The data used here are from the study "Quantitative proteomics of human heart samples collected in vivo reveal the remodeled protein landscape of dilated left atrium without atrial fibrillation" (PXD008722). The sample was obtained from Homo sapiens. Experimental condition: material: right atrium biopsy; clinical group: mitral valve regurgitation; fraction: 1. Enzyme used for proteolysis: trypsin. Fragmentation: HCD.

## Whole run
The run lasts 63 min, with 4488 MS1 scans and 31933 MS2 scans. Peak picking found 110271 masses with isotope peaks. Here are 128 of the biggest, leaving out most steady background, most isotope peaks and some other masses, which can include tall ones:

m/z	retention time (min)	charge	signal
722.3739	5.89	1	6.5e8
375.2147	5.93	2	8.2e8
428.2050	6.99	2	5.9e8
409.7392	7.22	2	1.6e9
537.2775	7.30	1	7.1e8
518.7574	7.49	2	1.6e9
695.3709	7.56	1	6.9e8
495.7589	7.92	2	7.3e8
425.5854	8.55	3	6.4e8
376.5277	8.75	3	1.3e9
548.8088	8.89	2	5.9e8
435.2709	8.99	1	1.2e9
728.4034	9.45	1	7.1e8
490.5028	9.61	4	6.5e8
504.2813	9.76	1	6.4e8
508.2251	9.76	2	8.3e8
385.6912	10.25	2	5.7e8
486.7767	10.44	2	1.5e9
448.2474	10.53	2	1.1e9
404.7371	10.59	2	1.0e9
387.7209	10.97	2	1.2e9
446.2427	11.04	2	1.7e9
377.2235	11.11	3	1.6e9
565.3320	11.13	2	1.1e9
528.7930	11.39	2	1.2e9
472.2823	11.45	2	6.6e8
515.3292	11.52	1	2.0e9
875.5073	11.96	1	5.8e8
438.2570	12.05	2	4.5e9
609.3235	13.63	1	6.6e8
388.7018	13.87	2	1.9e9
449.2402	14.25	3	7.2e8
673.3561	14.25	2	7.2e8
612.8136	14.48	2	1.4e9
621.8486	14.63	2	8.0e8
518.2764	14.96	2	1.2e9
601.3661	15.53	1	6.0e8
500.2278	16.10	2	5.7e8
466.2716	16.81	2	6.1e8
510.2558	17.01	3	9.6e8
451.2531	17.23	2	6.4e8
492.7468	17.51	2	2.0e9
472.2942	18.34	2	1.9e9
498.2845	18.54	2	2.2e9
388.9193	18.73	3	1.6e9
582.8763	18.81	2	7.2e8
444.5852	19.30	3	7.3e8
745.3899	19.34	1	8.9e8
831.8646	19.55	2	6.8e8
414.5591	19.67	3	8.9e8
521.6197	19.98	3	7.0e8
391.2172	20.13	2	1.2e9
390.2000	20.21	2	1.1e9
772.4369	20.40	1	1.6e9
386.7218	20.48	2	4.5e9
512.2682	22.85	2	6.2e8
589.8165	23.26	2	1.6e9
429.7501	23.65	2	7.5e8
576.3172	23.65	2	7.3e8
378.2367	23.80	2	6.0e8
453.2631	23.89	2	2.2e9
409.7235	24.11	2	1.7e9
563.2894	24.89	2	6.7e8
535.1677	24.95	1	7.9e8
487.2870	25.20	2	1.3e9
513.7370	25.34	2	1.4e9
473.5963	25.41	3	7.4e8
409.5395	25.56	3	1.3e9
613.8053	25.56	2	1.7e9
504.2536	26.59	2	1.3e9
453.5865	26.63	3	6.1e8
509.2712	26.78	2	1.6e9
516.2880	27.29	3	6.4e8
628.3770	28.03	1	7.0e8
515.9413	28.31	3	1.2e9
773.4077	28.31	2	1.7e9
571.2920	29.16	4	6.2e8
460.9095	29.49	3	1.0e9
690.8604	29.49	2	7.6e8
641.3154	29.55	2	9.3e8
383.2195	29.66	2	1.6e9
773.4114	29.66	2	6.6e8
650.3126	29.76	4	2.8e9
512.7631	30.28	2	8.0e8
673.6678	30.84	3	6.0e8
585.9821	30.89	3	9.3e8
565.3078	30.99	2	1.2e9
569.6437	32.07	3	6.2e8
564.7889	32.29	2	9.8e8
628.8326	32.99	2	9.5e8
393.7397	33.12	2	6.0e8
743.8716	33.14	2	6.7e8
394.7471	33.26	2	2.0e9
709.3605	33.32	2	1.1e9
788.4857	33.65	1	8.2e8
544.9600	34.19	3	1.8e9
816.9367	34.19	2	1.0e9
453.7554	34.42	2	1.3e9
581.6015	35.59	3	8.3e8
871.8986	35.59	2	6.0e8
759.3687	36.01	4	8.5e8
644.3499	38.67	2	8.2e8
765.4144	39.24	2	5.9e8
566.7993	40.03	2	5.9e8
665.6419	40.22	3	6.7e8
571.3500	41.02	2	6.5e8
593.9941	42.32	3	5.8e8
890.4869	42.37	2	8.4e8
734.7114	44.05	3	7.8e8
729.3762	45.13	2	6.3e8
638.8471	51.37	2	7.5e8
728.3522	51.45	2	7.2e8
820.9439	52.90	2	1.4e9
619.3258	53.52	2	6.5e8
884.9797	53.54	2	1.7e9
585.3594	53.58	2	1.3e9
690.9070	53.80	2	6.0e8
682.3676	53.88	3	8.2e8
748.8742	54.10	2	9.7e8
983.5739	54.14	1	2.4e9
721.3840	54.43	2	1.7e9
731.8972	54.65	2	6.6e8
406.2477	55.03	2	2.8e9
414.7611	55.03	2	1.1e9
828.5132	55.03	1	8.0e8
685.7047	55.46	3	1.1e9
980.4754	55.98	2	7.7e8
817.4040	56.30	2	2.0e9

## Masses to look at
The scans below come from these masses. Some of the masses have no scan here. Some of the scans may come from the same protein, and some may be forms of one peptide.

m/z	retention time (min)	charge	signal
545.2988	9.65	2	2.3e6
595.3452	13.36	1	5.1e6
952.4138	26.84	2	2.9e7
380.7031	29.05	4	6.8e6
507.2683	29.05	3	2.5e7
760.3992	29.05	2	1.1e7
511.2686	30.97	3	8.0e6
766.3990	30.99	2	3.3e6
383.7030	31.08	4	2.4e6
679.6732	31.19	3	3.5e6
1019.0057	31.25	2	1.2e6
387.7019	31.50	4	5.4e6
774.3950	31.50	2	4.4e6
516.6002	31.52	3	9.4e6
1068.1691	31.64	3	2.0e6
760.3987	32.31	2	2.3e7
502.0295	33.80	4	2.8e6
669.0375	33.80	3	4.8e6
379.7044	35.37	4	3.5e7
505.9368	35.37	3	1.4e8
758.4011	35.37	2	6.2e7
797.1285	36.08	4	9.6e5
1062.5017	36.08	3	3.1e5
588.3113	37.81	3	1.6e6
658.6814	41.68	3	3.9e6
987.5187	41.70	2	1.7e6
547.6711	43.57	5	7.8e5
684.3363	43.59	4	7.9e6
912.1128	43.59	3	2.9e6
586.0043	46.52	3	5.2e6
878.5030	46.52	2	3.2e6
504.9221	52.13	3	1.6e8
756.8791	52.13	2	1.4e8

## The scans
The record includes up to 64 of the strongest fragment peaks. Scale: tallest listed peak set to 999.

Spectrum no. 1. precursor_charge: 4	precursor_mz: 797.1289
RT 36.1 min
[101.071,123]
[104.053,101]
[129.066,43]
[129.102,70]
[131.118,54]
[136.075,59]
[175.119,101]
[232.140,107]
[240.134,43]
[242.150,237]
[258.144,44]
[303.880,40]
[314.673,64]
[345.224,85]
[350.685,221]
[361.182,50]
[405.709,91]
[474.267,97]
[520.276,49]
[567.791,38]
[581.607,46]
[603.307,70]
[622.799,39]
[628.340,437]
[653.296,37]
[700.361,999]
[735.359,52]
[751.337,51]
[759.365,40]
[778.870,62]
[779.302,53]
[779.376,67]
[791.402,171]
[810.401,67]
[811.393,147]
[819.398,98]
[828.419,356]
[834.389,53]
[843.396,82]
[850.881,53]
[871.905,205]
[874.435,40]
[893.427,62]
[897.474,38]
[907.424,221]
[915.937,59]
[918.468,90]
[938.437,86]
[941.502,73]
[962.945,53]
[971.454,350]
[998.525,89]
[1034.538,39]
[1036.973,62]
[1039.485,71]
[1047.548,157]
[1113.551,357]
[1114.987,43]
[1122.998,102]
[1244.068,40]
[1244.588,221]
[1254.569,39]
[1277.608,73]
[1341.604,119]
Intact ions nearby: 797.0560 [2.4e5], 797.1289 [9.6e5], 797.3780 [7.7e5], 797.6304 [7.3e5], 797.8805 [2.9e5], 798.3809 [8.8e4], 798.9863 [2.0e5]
Top hit: IQLGKDNQHQGSYSEGAQMN(+0.98)GIQPEEIGR, 0.99
Source protein: General vesicular transport factor p115 (USO1, O60763)
Fragment annotation:
175.119 → y1
232.140 → y2
345.224 → y3
474.267 → y4
603.307 → y5
700.361 → y6
350.685 → y6^2+
828.419 → y7
941.502 → y8
998.525 → y9
1113.551 → y10
1244.588 → y11
622.799 → y11^2+
242.150 → b2
897.474 → b8
1034.538 → b9
735.359 → b13^2+
778.870 → b14^2+
843.396 → b15^2+
871.905 → b16^2+
581.607 → b16^3+
907.424 → b17^2+
971.454 → b18^2+
1036.973 → b19^2+
1122.998 → b21^2+
811.393 → y7-17
405.709 → y7-18^2+
834.389 → b15-18^2+
962.945 → b18-17^2+
129.066 → internal GA
101.071 → immonium Q
104.053 → immonium M
136.075 → immonium Y
779.376 → b14^2+ isotope

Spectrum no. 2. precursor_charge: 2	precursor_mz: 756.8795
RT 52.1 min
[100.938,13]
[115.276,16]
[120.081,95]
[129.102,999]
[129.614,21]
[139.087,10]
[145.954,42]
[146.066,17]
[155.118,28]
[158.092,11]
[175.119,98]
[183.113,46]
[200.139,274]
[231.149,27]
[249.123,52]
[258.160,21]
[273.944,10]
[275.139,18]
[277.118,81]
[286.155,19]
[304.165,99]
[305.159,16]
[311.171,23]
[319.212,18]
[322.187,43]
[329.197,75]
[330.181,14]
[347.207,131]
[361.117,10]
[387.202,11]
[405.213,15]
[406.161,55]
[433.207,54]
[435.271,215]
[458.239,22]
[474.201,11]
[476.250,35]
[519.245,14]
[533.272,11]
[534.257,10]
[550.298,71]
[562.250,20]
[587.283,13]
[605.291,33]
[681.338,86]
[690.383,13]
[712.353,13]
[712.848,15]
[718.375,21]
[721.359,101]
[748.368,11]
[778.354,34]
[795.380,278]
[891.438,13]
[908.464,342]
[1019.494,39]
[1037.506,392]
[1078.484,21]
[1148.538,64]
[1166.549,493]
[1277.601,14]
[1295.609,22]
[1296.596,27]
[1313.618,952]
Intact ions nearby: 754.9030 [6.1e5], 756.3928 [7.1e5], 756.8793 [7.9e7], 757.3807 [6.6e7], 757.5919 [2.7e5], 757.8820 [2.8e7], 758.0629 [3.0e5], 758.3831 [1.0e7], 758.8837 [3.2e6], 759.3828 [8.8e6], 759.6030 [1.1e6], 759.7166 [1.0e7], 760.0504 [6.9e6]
Top hit: AKFEELNMDLFR, 0.99
Source protein: Endoplasmic reticulum chaperone BiP (HSPA5, P11021)
Fragment annotation:
175.119 → y1
322.187 → y2
435.271 → y3
550.298 → y4
681.338 → y5
795.380 → y6
908.464 → y7
1037.506 → y8
1166.549 → y9
1313.618 → y10
721.359 → y11^2+
200.139 → b2
347.207 → b3
476.250 → b4
605.291 → b5
718.375 → b6
1078.484 → b9
158.092 → y1-17
305.159 → y2-17
533.272 → y4-17
778.354 → y6-17
891.438 → y7-17
1019.494 → y8-18
1148.538 → y9-18
1295.609 → y10-18
1296.596 → y10-17
712.353 → y11-18^2+
712.848 → y11-17^2+
183.113 → b2-17
329.197 → b3-18
330.181 → b3-17
458.239 → b4-18
587.283 → b5-18
319.212 → a3
690.383 → a6
748.368 → p-17^2+
249.123 → internal FE-28
277.118 → internal FE
361.117 → internal NMD
387.202 → internal KFE-18
405.213 → internal KFE
406.161 → internal FEE
474.201 → internal LNMD
519.245 → internal FEEL
534.257 → internal KFEE
120.081 → immonium F

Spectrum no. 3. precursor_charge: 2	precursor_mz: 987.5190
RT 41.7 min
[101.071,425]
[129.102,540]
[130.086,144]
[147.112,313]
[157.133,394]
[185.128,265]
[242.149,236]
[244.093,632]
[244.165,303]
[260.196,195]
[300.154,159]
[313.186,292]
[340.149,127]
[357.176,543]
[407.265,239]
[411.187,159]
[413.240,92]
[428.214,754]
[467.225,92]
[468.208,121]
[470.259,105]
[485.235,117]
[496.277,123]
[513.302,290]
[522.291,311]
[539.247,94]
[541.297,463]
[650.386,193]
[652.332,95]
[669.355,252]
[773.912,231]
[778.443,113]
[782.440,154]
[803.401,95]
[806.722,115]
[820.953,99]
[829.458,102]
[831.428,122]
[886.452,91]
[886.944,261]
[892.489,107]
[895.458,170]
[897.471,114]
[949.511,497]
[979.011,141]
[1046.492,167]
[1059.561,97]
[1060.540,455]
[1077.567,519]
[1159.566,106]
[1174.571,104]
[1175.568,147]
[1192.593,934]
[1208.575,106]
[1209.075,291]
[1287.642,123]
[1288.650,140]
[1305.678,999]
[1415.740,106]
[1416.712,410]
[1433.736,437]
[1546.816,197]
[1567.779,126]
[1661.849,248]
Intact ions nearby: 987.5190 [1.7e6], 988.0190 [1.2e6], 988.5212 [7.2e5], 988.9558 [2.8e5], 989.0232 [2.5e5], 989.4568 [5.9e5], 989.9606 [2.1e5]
Top hit: ALQDLQLDQGNQKDFIK, 0.99
Source protein: Leucine zipper transcription factor-like protein 1 (LZTFL1, Q9NQ48)
Fragment annotation:
147.112 → y1
260.196 → y2
407.265 → y3
522.291 → y4
650.386 → y5
778.443 → y6
892.489 → y7
949.511 → y8
1077.567 → y9
1192.593 → y10
1305.678 → y11
1433.736 → y12
1546.816 → y13
773.912 → y13^2+
1661.849 → y14
831.428 → y14^2+
895.458 → y15^2+
185.128 → b2
313.186 → b3
428.214 → b4
541.297 → b5
669.355 → b6
782.440 → b7
897.471 → b8
1567.779 → b14
129.102 → y1-18
130.086 → y1-17
1059.561 → y9-18
1060.540 → y9-17
1175.568 → y10-17
1288.650 → y11-17
1416.712 → y12-17
886.452 → y15-18^2+
886.944 → y15-17^2+
411.187 → b4-17
652.332 → b6-17
157.133 → a2
513.302 → a5
979.011 → p-17^2+
242.149 → internal LQ
244.093 → internal QD
357.176 → internal LQD
470.259 → internal LQDL
485.235 → internal QDLQ
101.071 → immonium Q

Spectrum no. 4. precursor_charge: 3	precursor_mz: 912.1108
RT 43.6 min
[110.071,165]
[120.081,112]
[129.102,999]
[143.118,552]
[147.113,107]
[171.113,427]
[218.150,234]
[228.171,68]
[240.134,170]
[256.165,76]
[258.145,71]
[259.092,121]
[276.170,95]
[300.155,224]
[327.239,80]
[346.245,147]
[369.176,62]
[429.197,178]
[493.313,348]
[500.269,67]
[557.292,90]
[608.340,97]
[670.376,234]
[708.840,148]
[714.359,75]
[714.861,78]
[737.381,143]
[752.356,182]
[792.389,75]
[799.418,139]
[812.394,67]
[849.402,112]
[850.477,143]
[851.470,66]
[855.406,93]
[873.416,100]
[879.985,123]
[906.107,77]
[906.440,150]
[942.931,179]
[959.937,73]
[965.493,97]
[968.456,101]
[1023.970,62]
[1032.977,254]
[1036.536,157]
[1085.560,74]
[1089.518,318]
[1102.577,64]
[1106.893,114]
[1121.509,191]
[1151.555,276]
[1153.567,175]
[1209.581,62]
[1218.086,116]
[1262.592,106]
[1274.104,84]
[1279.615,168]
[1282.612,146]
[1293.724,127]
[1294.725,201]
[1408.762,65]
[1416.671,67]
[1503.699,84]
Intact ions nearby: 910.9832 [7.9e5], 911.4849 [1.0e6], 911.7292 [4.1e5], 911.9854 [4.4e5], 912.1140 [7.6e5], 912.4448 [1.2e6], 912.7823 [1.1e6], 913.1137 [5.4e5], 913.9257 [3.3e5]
Top hit: AVEEKIEW(+3.99)LESHQDADIEDFKAK, 0.90
Source protein: Endoplasmic reticulum chaperone BiP (HSPA5, P11021)
Fragment annotation:
147.113 → y1
218.150 → y2
346.245 → y3
493.313 → y4
608.340 → y5
737.381 → y6
965.493 → y8
1036.536 → y9
1151.555 → y10
1279.615 → y11
1416.671 → y12
708.840 → y12^2+
1503.699 → y13
752.356 → y13^2+
873.416 → y15^2+
968.456 → y16^2+
1032.977 → y17^2+
1089.518 → y18^2+
1153.567 → y19^2+
1218.086 → y20^2+
812.394 → y20^3+
1282.612 → y21^2+
855.406 → y21^3+
171.113 → b2
300.155 → b3
429.197 → b4
557.292 → b5
670.376 → b6
799.418 → b7
1102.577 → b9
792.389 → b13^2+
942.931 → b16^2+
1121.509 → b19^2+
129.102 → y1-18
1262.592 → y11-17
959.937 → y16-17^2+
1023.970 → y17-18^2+
1209.581 → y20-17^2+
1274.104 → y21-17^2+
143.118 → a2
906.107 → p-18^3+
906.440 → p-17^3+
240.134 → internal EK-18
258.145 → internal EK
259.092 → internal EE
276.170 → internal FK
500.269 → internal EEKI
110.071 → immonium H
120.081 → immonium F

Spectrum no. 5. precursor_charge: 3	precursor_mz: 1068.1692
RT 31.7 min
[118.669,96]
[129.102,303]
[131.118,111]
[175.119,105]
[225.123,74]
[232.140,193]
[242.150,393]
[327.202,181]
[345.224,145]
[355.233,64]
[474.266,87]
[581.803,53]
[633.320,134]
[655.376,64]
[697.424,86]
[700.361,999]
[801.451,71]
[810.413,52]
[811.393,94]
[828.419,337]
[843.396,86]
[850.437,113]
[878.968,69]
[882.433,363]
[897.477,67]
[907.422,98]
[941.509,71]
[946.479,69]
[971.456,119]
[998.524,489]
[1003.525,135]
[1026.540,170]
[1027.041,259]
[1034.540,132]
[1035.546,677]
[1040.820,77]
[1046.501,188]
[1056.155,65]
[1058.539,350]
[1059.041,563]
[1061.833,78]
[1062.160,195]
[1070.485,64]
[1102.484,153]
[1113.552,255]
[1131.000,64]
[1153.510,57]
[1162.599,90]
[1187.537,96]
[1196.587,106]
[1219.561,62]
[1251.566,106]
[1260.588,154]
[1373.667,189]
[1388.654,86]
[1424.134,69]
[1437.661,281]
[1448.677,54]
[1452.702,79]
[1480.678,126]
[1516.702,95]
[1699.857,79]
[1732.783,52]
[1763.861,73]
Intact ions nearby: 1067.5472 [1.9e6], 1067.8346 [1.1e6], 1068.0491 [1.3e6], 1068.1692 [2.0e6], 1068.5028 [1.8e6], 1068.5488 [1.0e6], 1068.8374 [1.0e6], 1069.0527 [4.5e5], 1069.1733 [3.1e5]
Top hit: IQLGKDNQHQGSYSEGAQM(+15.99)N(+0.98)GIQPEEIGR isolated at M+1, 0.90
Source protein: General vesicular transport factor p115 (USO1, O60763)
Fragment annotation:
175.119 → y1
232.140 → y2
345.224 → y3
474.266 → y4
700.361 → y6
828.419 → y7
941.509 → y8
998.524 → y9
1113.552 → y10
1260.588 → y11
1388.654 → y12
1516.702 → y14
1732.783 → y16
1424.134 → y26^2+
1480.678 → y27^2+
242.150 → b2
355.233 → b3
655.376 → b6
897.477 → b8
1034.540 → b9
1162.599 → b10
581.803 → b10^2+
843.396 → b15^2+
907.422 → b17^2+
971.456 → b18^2+
1102.484 → b20^2+
1131.000 → b21^2+
1187.537 → b22^2+
1251.566 → b23^2+
810.413 → y7-18
811.393 → y7-17
1196.587 → y11-64
1452.702 → y14-64
1448.677 → y27-64^2+
225.123 → b2-17
1046.501 → p-64^3+
1061.833 → p-18^3+
1062.160 → p-17^3+
1035.546 → b9 isotope

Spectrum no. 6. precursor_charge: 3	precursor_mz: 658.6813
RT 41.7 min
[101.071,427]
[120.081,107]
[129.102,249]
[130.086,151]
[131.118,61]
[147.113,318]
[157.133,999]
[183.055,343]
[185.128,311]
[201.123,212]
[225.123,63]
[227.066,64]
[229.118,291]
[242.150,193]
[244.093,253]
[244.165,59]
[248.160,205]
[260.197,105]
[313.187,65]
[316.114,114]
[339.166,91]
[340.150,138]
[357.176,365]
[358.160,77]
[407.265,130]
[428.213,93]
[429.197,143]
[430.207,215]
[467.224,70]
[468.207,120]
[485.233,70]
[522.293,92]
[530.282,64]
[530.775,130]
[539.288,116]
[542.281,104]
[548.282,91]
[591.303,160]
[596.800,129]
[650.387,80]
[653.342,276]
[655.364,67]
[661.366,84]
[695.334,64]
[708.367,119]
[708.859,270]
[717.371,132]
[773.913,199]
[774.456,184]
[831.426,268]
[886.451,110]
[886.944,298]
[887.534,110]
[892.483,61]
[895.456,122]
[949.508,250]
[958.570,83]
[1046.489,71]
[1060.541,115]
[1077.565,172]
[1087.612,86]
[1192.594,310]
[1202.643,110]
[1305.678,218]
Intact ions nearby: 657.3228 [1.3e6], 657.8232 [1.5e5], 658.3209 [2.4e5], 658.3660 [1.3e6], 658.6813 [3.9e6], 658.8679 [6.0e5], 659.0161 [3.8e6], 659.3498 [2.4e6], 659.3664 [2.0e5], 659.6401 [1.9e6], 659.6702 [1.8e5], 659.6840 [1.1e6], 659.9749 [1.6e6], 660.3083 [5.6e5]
The same neutral mass as scan 3, at another charge and at about the same time. The peaks in common include that scan's y7, y8, y9, y10, y11, y13^2+, y14^2+ and y15^2+.
Top hit: ALQDLQLDQGNQKDFIK, 0.99
Source protein: Leucine zipper transcription factor-like protein 1 (LZTFL1, Q9NQ48)
Fragment annotation:
147.113 → y1
260.197 → y2
407.265 → y3
522.293 → y4
650.387 → y5
892.483 → y7
949.508 → y8
1077.565 → y9
539.288 → y9^2+
1192.594 → y10
596.800 → y10^2+
1305.678 → y11
653.342 → y11^2+
717.371 → y12^2+
773.913 → y13^2+
831.426 → y14^2+
895.456 → y15^2+
185.128 → b2
313.187 → b3
428.213 → b4
129.102 → y1-18
130.086 → y1-17
1060.541 → y9-17
530.282 → y9-18^2+
530.775 → y9-17^2+
708.367 → y12-18^2+
708.859 → y12-17^2+
886.451 → y15-18^2+
886.944 → y15-17^2+
157.133 → a2
201.123 → internal DL-28
229.118 → internal DL
242.150 → internal LQ
244.093 → internal QD
357.176 → internal LQD
485.233 → internal QDLQ
101.071 → immonium Q
120.081 → immonium F

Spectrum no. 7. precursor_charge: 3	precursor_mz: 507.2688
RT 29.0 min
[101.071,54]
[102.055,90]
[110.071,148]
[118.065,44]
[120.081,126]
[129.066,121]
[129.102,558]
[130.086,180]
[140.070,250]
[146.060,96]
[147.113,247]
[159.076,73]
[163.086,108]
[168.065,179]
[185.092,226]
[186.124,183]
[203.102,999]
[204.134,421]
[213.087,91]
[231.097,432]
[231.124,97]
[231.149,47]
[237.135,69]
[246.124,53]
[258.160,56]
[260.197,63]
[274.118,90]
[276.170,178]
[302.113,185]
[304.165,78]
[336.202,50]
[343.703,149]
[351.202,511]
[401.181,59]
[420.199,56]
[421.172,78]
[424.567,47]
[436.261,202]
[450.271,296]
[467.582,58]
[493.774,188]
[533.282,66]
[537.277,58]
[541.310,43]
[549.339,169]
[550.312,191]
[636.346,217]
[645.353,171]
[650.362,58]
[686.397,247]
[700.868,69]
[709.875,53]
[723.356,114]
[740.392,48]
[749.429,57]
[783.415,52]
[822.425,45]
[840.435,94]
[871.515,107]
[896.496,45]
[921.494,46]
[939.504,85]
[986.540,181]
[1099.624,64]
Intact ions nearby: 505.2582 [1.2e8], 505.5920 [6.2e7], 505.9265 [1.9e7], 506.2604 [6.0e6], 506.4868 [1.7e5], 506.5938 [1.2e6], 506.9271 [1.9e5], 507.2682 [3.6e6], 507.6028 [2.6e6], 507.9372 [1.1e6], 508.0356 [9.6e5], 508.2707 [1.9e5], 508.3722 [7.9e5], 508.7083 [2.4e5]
Top hit: TEW(+3.99)LDGKHVVFGK, 0.90
Source protein: Peptidyl-prolyl cis-trans isomerase A (PPIA, P62937)
Fragment annotation:
147.113 → y1
204.134 → y2
351.202 → y3
450.271 → y4
549.339 → y5
686.397 → y6
343.703 → y6^2+
871.515 → y8
436.261 → y8^2+
986.540 → y9
493.774 → y9^2+
1099.624 → y10
550.312 → y10^2+
645.353 → y11^2+
709.875 → y12^2+
231.097 → b2
421.172 → b3
129.102 → y1-18
130.086 → y1-17
186.124 → y2-18
541.310 → y10-18^2+
636.346 → y11-18^2+
700.868 → y12-18^2+
213.087 → b2-18
203.102 → a2
237.135 → internal HV
276.170 → internal W(+3.99)L-28
304.165 → internal W(+3.99)L
336.202 → internal HVV
102.055 → immonium E
110.071 → immonium H
120.081 → immonium F

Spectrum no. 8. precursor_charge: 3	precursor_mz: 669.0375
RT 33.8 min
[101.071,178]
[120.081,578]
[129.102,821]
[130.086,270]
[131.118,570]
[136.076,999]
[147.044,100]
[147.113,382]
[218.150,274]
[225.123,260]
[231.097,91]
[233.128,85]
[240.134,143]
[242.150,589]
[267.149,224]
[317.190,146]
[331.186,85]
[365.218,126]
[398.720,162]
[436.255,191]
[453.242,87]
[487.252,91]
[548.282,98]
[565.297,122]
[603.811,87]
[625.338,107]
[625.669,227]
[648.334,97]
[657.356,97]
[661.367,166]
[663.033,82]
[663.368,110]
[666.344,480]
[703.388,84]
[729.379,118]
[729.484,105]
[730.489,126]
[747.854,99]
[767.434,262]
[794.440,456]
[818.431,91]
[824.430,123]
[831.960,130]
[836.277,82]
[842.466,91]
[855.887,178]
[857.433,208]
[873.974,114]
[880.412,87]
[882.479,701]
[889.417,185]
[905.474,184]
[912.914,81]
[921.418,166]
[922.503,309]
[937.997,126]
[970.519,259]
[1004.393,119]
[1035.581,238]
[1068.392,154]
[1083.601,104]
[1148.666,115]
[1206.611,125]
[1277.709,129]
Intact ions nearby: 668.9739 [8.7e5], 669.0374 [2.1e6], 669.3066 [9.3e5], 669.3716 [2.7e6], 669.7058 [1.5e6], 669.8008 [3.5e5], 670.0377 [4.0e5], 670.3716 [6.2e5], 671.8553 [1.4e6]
Top hit: LQTEKQELLQKTEAFAK, 0.99
Source protein: General vesicular transport factor p115 (USO1, O60763)
Fragment annotation:
147.113 → y1
218.150 → y2
365.218 → y3
436.255 → y4
565.297 → y5
666.344 → y6
794.440 → y7
922.503 → y8
1035.581 → y9
1148.666 → y10
1277.709 → y11
703.388 → y12^2+
767.434 → y13^2+
831.960 → y14^2+
882.479 → y15^2+
242.150 → b2
857.433 → b7
970.519 → b8
1083.601 → b9
129.102 → y1-18
130.086 → y1-17
648.334 → y6-18
905.474 → y8-17
453.242 → y8-17^2+
873.974 → y15-17^2+
937.997 → y16-17^2+
225.123 → b2-17
663.033 → p-18^3+
231.097 → internal TE
487.252 → internal QTEK
101.071 → immonium Q
120.081 → immonium F
663.368 → p-18^3+ isotope

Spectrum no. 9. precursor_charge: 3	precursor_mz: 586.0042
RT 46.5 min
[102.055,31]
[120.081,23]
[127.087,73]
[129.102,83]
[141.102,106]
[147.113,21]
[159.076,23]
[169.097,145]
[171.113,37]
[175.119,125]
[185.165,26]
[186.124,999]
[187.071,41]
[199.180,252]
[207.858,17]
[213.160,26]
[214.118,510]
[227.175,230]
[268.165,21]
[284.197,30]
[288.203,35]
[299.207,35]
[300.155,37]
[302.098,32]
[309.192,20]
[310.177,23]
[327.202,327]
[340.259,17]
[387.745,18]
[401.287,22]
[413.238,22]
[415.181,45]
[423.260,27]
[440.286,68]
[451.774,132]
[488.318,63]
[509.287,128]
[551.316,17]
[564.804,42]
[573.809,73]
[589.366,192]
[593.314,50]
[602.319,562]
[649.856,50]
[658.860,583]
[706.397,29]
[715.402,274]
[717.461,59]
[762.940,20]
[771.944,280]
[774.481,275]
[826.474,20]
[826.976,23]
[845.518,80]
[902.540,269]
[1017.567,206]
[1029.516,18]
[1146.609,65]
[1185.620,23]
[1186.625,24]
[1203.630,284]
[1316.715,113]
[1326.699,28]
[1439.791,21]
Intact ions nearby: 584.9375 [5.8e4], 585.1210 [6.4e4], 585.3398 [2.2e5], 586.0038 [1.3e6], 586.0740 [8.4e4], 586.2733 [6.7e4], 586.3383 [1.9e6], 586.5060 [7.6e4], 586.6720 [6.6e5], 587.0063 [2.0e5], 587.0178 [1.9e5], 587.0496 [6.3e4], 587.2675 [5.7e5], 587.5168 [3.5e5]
Top hit: NVLLLGEDGAGKTSLIR, 0.99
Source protein: Cytoplasmic dynein 1 light intermediate chain 1 (DYNC1LI1, Q9Y6G9)
Fragment annotation:
175.119 → y1
288.203 → y2
401.287 → y3
488.318 → y4
589.366 → y5
717.461 → y6
774.481 → y7
387.745 → y7^2+
845.518 → y8
423.260 → y8^2+
902.540 → y9
451.774 → y9^2+
1017.567 → y10
509.287 → y10^2+
1146.609 → y11
573.809 → y11^2+
1203.630 → y12
602.319 → y12^2+
1316.715 → y13
658.860 → y13^2+
715.402 → y14^2+
771.944 → y15^2+
214.118 → b2
327.202 → b3
440.286 → b4
564.804 → y11-18^2+
1185.620 → y12-18
593.314 → y12-18^2+
649.856 → y13-18^2+
706.397 → y14-18^2+
762.940 → y15-18^2+
309.192 → b3-18
310.177 → b3-17
186.124 → a2
299.207 → a3
159.076 → internal GE-28
171.113 → internal LG
185.165 → internal VL-28
187.071 → internal GE
199.180 → internal LL-28
213.160 → internal VL
227.175 → internal LL
284.197 → internal LLG
300.155 → internal LGE
302.098 → internal GED
340.259 → internal LLL
413.238 → internal LLGE
415.181 → internal LGED
102.055 → immonium E
1186.625 → y12-18 isotope

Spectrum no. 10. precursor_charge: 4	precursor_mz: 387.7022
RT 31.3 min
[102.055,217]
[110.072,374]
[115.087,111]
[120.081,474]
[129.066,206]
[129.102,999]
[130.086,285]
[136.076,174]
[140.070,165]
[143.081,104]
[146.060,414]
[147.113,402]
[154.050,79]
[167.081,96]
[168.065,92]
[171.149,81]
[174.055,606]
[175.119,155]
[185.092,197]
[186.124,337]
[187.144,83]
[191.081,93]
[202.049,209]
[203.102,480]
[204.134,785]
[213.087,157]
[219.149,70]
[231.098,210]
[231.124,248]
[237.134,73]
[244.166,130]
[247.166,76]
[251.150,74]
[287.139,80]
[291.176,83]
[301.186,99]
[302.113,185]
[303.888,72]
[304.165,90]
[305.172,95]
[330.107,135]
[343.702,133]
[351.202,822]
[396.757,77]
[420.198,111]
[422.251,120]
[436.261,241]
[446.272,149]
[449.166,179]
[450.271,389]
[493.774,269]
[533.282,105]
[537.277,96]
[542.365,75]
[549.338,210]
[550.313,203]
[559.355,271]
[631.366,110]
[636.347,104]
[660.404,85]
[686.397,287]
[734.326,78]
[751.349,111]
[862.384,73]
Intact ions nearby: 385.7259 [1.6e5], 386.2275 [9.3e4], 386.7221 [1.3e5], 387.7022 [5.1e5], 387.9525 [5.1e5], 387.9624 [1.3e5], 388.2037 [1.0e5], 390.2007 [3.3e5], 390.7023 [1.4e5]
Relative to scan 7, the neutral mass is about 28.00 Da heavier. Shared peaks include that scan's y3, y4, y5, y6, y6^2+, y8^2+, y9^2+ and y10^2+. Moved by the same mass: that scan's b3 to 449.166.
Top hit: TEW(+31.99)LDGKHVVFGK, 0.90
Source protein: Peptidyl-prolyl cis-trans isomerase A (PPIA, P62937)
Fragment annotation:
147.113 → y1
204.134 → y2
351.202 → y3
450.271 → y4
549.338 → y5
686.397 → y6
343.702 → y6^2+
436.261 → y8^2+
291.176 → y8^3+
493.774 → y9^2+
550.313 → y10^2+
231.098 → b2
449.166 → b3
129.102 → y1-18
130.086 → y1-17
186.124 → y2-18
213.087 → b2-18
203.102 → a2
237.134 → internal HV
304.165 → internal VFG
422.251 → internal GKHV
102.055 → immonium E
110.072 → immonium H
120.081 → immonium F

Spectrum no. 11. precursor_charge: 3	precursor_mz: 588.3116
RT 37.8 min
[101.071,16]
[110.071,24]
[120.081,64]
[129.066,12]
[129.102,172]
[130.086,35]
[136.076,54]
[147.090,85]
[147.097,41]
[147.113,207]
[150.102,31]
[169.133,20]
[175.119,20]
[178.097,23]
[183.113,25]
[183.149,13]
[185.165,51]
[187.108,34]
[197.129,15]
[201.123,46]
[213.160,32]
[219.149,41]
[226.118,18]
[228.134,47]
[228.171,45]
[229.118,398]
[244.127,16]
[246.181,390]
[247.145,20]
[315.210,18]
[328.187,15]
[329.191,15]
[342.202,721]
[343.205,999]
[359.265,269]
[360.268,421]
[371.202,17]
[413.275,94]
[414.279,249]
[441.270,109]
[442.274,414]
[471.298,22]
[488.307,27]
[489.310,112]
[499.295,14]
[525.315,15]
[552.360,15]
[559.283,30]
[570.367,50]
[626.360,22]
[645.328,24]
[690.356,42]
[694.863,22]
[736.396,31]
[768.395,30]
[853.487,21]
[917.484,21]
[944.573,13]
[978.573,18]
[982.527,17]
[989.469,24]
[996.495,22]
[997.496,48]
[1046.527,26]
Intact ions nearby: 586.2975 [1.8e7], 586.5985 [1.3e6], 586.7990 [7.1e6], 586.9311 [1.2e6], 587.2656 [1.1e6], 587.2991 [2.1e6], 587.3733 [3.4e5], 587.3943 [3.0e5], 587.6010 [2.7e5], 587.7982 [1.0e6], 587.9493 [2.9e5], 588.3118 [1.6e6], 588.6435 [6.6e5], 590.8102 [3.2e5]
Top hit: GAVFVDKENLTM(+15.99)PGLR, 0.90
Source protein: Trafficking protein particle complex subunit 12 (TRAPPC12, Q8WVT3)
Fragment annotation:
175.119 → y1
442.274 → y4
690.356 → y6
917.484 → y8
1046.527 → y9
645.328 → y11^2+
694.863 → y12^2+
768.395 → y13^2+
129.066 → b2
228.134 → b3
525.315 → y5-64
626.360 → y6-64
853.487 → y8-64
982.527 → y9-64
736.396 → y13-64^2+
101.071 → a2
120.081 → immonium F

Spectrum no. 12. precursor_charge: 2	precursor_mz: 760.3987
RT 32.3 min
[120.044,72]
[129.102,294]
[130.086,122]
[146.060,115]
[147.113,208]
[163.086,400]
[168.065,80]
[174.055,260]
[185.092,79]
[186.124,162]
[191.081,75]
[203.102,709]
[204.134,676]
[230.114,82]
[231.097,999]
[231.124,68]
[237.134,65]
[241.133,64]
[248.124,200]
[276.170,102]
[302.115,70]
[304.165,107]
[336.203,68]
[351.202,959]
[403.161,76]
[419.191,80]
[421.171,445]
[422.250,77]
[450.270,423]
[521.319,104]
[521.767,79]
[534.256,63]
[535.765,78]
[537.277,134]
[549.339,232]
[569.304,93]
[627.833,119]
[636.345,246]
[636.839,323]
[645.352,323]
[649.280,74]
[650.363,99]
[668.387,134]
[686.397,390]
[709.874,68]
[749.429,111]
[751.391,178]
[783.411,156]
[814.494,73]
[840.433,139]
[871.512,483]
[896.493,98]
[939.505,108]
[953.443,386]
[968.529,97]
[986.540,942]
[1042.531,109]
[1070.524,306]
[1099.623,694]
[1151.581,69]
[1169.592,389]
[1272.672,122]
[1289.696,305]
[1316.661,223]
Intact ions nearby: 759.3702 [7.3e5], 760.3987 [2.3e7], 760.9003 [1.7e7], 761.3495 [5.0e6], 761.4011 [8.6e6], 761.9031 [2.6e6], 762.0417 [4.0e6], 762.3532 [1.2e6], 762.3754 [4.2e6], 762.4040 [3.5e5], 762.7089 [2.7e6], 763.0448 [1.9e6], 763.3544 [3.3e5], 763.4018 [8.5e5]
The same neutral mass as scan 7, in a different charge state, but 3 min later. Shared peaks include scan 7's y4, y5, y6, y8, y9, y10, y11^2+ and y12^2+.
Top hit: TEW(+3.99)LDGKHVVFGK, 0.90
Source protein: Peptidyl-prolyl cis-trans isomerase A (PPIA, P62937)
Fragment annotation:
147.113 → y1
204.134 → y2
351.202 → y3
450.270 → y4
549.339 → y5
686.397 → y6
814.494 → y7
871.512 → y8
986.540 → y9
1099.623 → y10
1289.696 → y11
645.352 → y11^2+
709.874 → y12^2+
231.097 → b2
421.171 → b3
534.256 → b4
649.280 → b5
1070.524 → b9
535.765 → b9^2+
1169.592 → b10
1316.661 → b11
129.102 → y1-18
130.086 → y1-17
186.124 → y2-18
968.529 → y9-18
1272.672 → y11-17
636.345 → y11-18^2+
636.839 → y11-17^2+
403.161 → b3-18
953.443 → b8-18
1151.581 → b10-18
203.102 → a2
1042.531 → a9
751.391 → p-18^2+
237.134 → internal HV
276.170 → internal W(+3.99)L-28
304.165 → internal W(+3.99)L
336.203 → internal HVV
419.191 → internal W(+3.99)LD
422.250 → internal GKHV

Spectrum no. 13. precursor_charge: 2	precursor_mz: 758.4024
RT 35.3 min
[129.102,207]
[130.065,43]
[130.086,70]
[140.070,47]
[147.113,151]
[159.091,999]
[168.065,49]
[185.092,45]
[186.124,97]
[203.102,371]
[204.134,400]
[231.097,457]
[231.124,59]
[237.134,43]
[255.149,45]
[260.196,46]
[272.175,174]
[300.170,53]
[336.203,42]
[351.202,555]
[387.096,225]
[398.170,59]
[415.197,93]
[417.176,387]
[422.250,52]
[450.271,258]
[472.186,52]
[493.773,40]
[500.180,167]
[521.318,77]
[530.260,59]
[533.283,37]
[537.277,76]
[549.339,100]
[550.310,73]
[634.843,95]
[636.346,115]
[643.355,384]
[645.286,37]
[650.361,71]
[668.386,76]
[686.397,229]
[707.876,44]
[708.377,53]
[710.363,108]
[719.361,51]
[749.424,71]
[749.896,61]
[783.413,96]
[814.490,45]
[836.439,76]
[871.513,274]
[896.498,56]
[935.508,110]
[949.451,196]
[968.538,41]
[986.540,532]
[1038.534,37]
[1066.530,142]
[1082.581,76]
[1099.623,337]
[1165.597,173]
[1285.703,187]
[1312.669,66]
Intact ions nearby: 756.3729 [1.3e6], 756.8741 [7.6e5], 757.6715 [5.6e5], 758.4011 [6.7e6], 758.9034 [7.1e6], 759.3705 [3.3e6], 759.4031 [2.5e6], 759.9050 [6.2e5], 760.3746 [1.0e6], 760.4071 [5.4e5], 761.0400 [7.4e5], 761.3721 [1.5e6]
Relative to scan 12, the neutral mass is about 3.99 Da lighter. Shared peaks include scan 12's y3, y4, y5, y6, y7, y8, y9 and y10. Shifted by that mass: that scan's b3 to 417.176, b4 to 530.260, b5 to 645.286, b9 to 1066.530, b10 to 1165.597.
Top hit: TEWLDGKHVVFGK, 0.99
Source protein: Peptidyl-prolyl cis-trans isomerase A (PPIA, P62937)
Fragment annotation:
147.113 → y1
204.134 → y2
351.202 → y3
450.271 → y4
549.339 → y5
686.397 → y6
814.490 → y7
871.513 → y8
986.540 → y9
493.773 → y9^2+
1099.623 → y10
1285.703 → y11
643.355 → y11^2+
707.876 → y12^2+
231.097 → b2
417.176 → b3
530.260 → b4
645.286 → b5
1066.530 → b9
1165.597 → b10
1312.669 → b11
129.102 → y1-18
130.086 → y1-17
186.124 → y2-18
968.538 → y9-18
634.843 → y11-17^2+
949.451 → b8-18
203.102 → a2
1038.534 → a9
237.134 → internal HV
272.175 → internal WL-28
300.170 → internal WL
336.203 → internal HVV
415.197 → internal WLD
422.250 → internal GKHV
159.091 → immonium W
708.377 → y12^2+ isotope

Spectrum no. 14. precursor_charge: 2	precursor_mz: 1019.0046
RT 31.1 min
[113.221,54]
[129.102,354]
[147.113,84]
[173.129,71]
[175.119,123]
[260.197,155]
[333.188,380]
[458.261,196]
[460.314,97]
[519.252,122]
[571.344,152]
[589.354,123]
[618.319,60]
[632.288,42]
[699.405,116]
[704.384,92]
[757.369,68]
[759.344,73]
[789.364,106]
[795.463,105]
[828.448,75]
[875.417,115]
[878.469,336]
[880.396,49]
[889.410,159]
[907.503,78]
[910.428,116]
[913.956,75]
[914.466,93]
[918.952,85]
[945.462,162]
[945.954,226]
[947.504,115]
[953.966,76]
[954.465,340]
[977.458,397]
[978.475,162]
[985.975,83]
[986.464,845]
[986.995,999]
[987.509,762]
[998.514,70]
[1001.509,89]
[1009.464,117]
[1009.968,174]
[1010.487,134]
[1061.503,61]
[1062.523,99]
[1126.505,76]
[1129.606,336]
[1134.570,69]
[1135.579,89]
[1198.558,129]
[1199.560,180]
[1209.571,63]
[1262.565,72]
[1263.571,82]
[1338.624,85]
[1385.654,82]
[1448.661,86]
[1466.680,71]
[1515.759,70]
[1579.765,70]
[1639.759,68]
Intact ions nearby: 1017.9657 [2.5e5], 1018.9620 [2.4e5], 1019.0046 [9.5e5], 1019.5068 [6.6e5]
Top hit: SLKELQEM(+15.99)DKDDESLIK, 0.99
Source protein: Rho GDP-dissociation inhibitor 2 (ARHGDIB, P52566)
Fragment annotation:
147.113 → y1
260.197 → y2
460.314 → y4
589.354 → y5
704.384 → y6
947.504 → y8
1062.523 → y9
1209.571 → y10
1338.624 → y11
1466.680 → y12
1579.765 → y13
918.952 → y15^2+
458.261 → b4
571.344 → b5
699.405 → b6
828.448 → b7
1448.661 → b12
789.364 → b13^2+
889.410 → b15^2+
945.954 → b16^2+
129.102 → y1-18
1515.759 → y13-64
910.428 → y15-17^2+
880.396 → b15-18^2+
173.129 → a2
1010.487 → p-17^2+

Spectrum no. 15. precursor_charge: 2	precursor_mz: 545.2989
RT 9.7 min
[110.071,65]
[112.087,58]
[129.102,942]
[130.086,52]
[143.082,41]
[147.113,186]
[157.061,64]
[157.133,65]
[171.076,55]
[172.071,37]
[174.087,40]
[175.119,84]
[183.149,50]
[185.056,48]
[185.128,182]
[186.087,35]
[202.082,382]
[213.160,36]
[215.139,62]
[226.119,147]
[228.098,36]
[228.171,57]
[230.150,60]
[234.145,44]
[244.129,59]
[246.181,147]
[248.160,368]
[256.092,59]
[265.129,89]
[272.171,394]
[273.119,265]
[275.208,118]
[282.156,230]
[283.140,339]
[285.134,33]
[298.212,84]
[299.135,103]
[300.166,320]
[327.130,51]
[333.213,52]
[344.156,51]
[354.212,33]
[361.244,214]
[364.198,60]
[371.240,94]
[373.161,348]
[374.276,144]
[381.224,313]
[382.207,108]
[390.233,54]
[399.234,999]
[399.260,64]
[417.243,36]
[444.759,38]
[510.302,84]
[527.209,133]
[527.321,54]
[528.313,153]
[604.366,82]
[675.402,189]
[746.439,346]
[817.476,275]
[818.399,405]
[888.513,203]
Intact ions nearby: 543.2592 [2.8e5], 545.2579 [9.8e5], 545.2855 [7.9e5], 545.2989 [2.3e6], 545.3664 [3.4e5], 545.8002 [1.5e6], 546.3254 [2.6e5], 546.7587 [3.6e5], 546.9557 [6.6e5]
Top hit: AGGSAALSP(+15.99)SKK, 0.60
Source protein: Histone H1.10 (H1-10, Q92522), if the peptide is right
Fragment annotation:
147.113 → y1
275.208 → y2
675.402 → y6
746.439 → y7
817.476 → y8
186.087 → b3
273.119 → b4
344.156 → b5
129.102 → y1-18
130.086 → y1-17

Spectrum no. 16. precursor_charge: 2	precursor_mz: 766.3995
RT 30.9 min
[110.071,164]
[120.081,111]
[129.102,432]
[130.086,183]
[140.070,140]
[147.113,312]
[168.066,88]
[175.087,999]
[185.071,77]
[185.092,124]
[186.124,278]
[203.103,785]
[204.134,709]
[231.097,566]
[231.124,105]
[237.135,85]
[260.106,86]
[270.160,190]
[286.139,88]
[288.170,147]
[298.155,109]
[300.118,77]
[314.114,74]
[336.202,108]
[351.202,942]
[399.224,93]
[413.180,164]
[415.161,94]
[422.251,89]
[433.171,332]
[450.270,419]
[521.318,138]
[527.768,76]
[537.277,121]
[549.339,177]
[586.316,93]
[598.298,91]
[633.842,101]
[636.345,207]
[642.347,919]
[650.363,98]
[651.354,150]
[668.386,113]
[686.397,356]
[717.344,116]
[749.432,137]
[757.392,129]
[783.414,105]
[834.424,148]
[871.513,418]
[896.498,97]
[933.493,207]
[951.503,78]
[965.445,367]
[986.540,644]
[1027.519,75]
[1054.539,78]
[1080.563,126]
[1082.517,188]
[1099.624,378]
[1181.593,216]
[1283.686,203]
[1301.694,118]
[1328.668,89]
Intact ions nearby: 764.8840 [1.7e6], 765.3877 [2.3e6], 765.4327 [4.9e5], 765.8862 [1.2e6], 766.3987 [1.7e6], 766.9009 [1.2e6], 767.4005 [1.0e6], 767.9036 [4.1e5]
Relative to scan 13, the neutral mass is about 15.99 Da heavier. Shared peaks include that scan's y2, y3, y4, y5, y6, y8, y9 and y10. Shifted by that mass: that scan's b3 to 433.171, b9 to 1082.517, b10 to 1181.593, b11 to 1328.668, y11 to 1301.694.
Top hit: TEW(+15.99)LDGKHVVFGK, 0.90
Source protein: Peptidyl-prolyl cis-trans isomerase A (PPIA, P62937)
Fragment annotation:
147.113 → y1
204.134 → y2
351.202 → y3
450.270 → y4
549.339 → y5
686.397 → y6
871.513 → y8
986.540 → y9
1099.624 → y10
1301.694 → y11
651.354 → y11^2+
231.097 → b2
433.171 → b3
1082.517 → b9
1181.593 → b10
1328.668 → b11
129.102 → y1-18
130.086 → y1-17
186.124 → y2-18
1283.686 → y11-18
642.347 → y11-18^2+
415.161 → b3-18
965.445 → b8-18
203.103 → a2
757.392 → p-18^2+
237.135 → internal HV
286.139 → internal LDG
336.202 → internal HVV
422.251 → internal GKHV
110.071 → immonium H
120.081 → immonium F

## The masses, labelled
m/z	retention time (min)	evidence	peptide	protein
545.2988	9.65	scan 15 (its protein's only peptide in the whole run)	AGGSAALSP(+15.99)SKK (uncertain)	H1-10, if the peptide is right (rests on one peptide)
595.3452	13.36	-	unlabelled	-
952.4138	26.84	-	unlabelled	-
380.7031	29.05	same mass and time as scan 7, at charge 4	TEW(+3.99)LDGKHVVFGK	PPIA
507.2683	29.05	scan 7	TEW(+3.99)LDGKHVVFGK	PPIA
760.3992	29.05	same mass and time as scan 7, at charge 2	TEW(+3.99)LDGKHVVFGK	PPIA
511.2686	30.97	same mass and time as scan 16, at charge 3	TEW(+15.99)LDGKHVVFGK	PPIA
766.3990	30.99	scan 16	TEW(+15.99)LDGKHVVFGK	PPIA
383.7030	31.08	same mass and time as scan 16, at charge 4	TEW(+15.99)LDGKHVVFGK	PPIA
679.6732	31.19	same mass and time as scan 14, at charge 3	SLKELQEM(+15.99)DKDDESLIK	ARHGDIB
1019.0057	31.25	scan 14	SLKELQEM(+15.99)DKDDESLIK	ARHGDIB
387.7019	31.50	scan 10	TEW(+31.99)LDGKHVVFGK	PPIA
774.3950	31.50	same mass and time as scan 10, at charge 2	TEW(+31.99)LDGKHVVFGK	PPIA
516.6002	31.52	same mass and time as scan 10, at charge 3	TEW(+31.99)LDGKHVVFGK	PPIA
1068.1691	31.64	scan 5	IQLGKDNQHQGSYSEGAQM(+15.99)N(+0.98)GIQPEEIGR isolated at M+1	USO1
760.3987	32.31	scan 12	TEW(+3.99)LDGKHVVFGK	PPIA
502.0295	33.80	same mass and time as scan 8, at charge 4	LQTEKQELLQKTEAFAK	USO1
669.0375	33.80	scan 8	LQTEKQELLQKTEAFAK	USO1
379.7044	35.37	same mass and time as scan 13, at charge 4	TEWLDGKHVVFGK	PPIA
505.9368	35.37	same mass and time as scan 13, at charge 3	TEWLDGKHVVFGK	PPIA
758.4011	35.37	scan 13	TEWLDGKHVVFGK	PPIA
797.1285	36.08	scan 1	IQLGKDNQHQGSYSEGAQMN(+0.98)GIQPEEIGR	USO1
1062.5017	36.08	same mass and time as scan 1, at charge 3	IQLGKDNQHQGSYSEGAQMN(+0.98)GIQPEEIGR	USO1
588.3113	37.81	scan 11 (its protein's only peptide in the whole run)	GAVFVDKENLTM(+15.99)PGLR	TRAPPC12 (rests on one peptide)
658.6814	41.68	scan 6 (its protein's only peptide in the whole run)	ALQDLQLDQGNQKDFIK	LZTFL1 (rests on one peptide)
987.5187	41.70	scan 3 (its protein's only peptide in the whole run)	ALQDLQLDQGNQKDFIK	LZTFL1 (rests on one peptide)
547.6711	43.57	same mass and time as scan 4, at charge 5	AVEEKIEW(+3.99)LESHQDADIEDFKAK	HSPA5
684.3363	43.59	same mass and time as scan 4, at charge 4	AVEEKIEW(+3.99)LESHQDADIEDFKAK	HSPA5
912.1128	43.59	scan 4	AVEEKIEW(+3.99)LESHQDADIEDFKAK	HSPA5
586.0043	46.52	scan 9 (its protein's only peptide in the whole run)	NVLLLGEDGAGKTSLIR	DYNC1LI1 (rests on one peptide)
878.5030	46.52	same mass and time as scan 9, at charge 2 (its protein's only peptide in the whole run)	NVLLLGEDGAGKTSLIR	DYNC1LI1 (rests on one peptide)
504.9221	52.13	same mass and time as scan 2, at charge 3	AKFEELNMDLFR	HSPA5
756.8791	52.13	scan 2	AKFEELNMDLFR	HSPA5

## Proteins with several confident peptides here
- Scans 1, 5 and 8: 2 peptides of General vesicular transport factor p115 (USO1, O60763). These scans cover residues 706-734 and 811-827 of its 962 residues.
- Scans 2 and 4: 2 peptides of Endoplasmic reticulum chaperone BiP (HSPA5, P11021). These scans cover residues 325-336 and 597-619 of its 654 residues.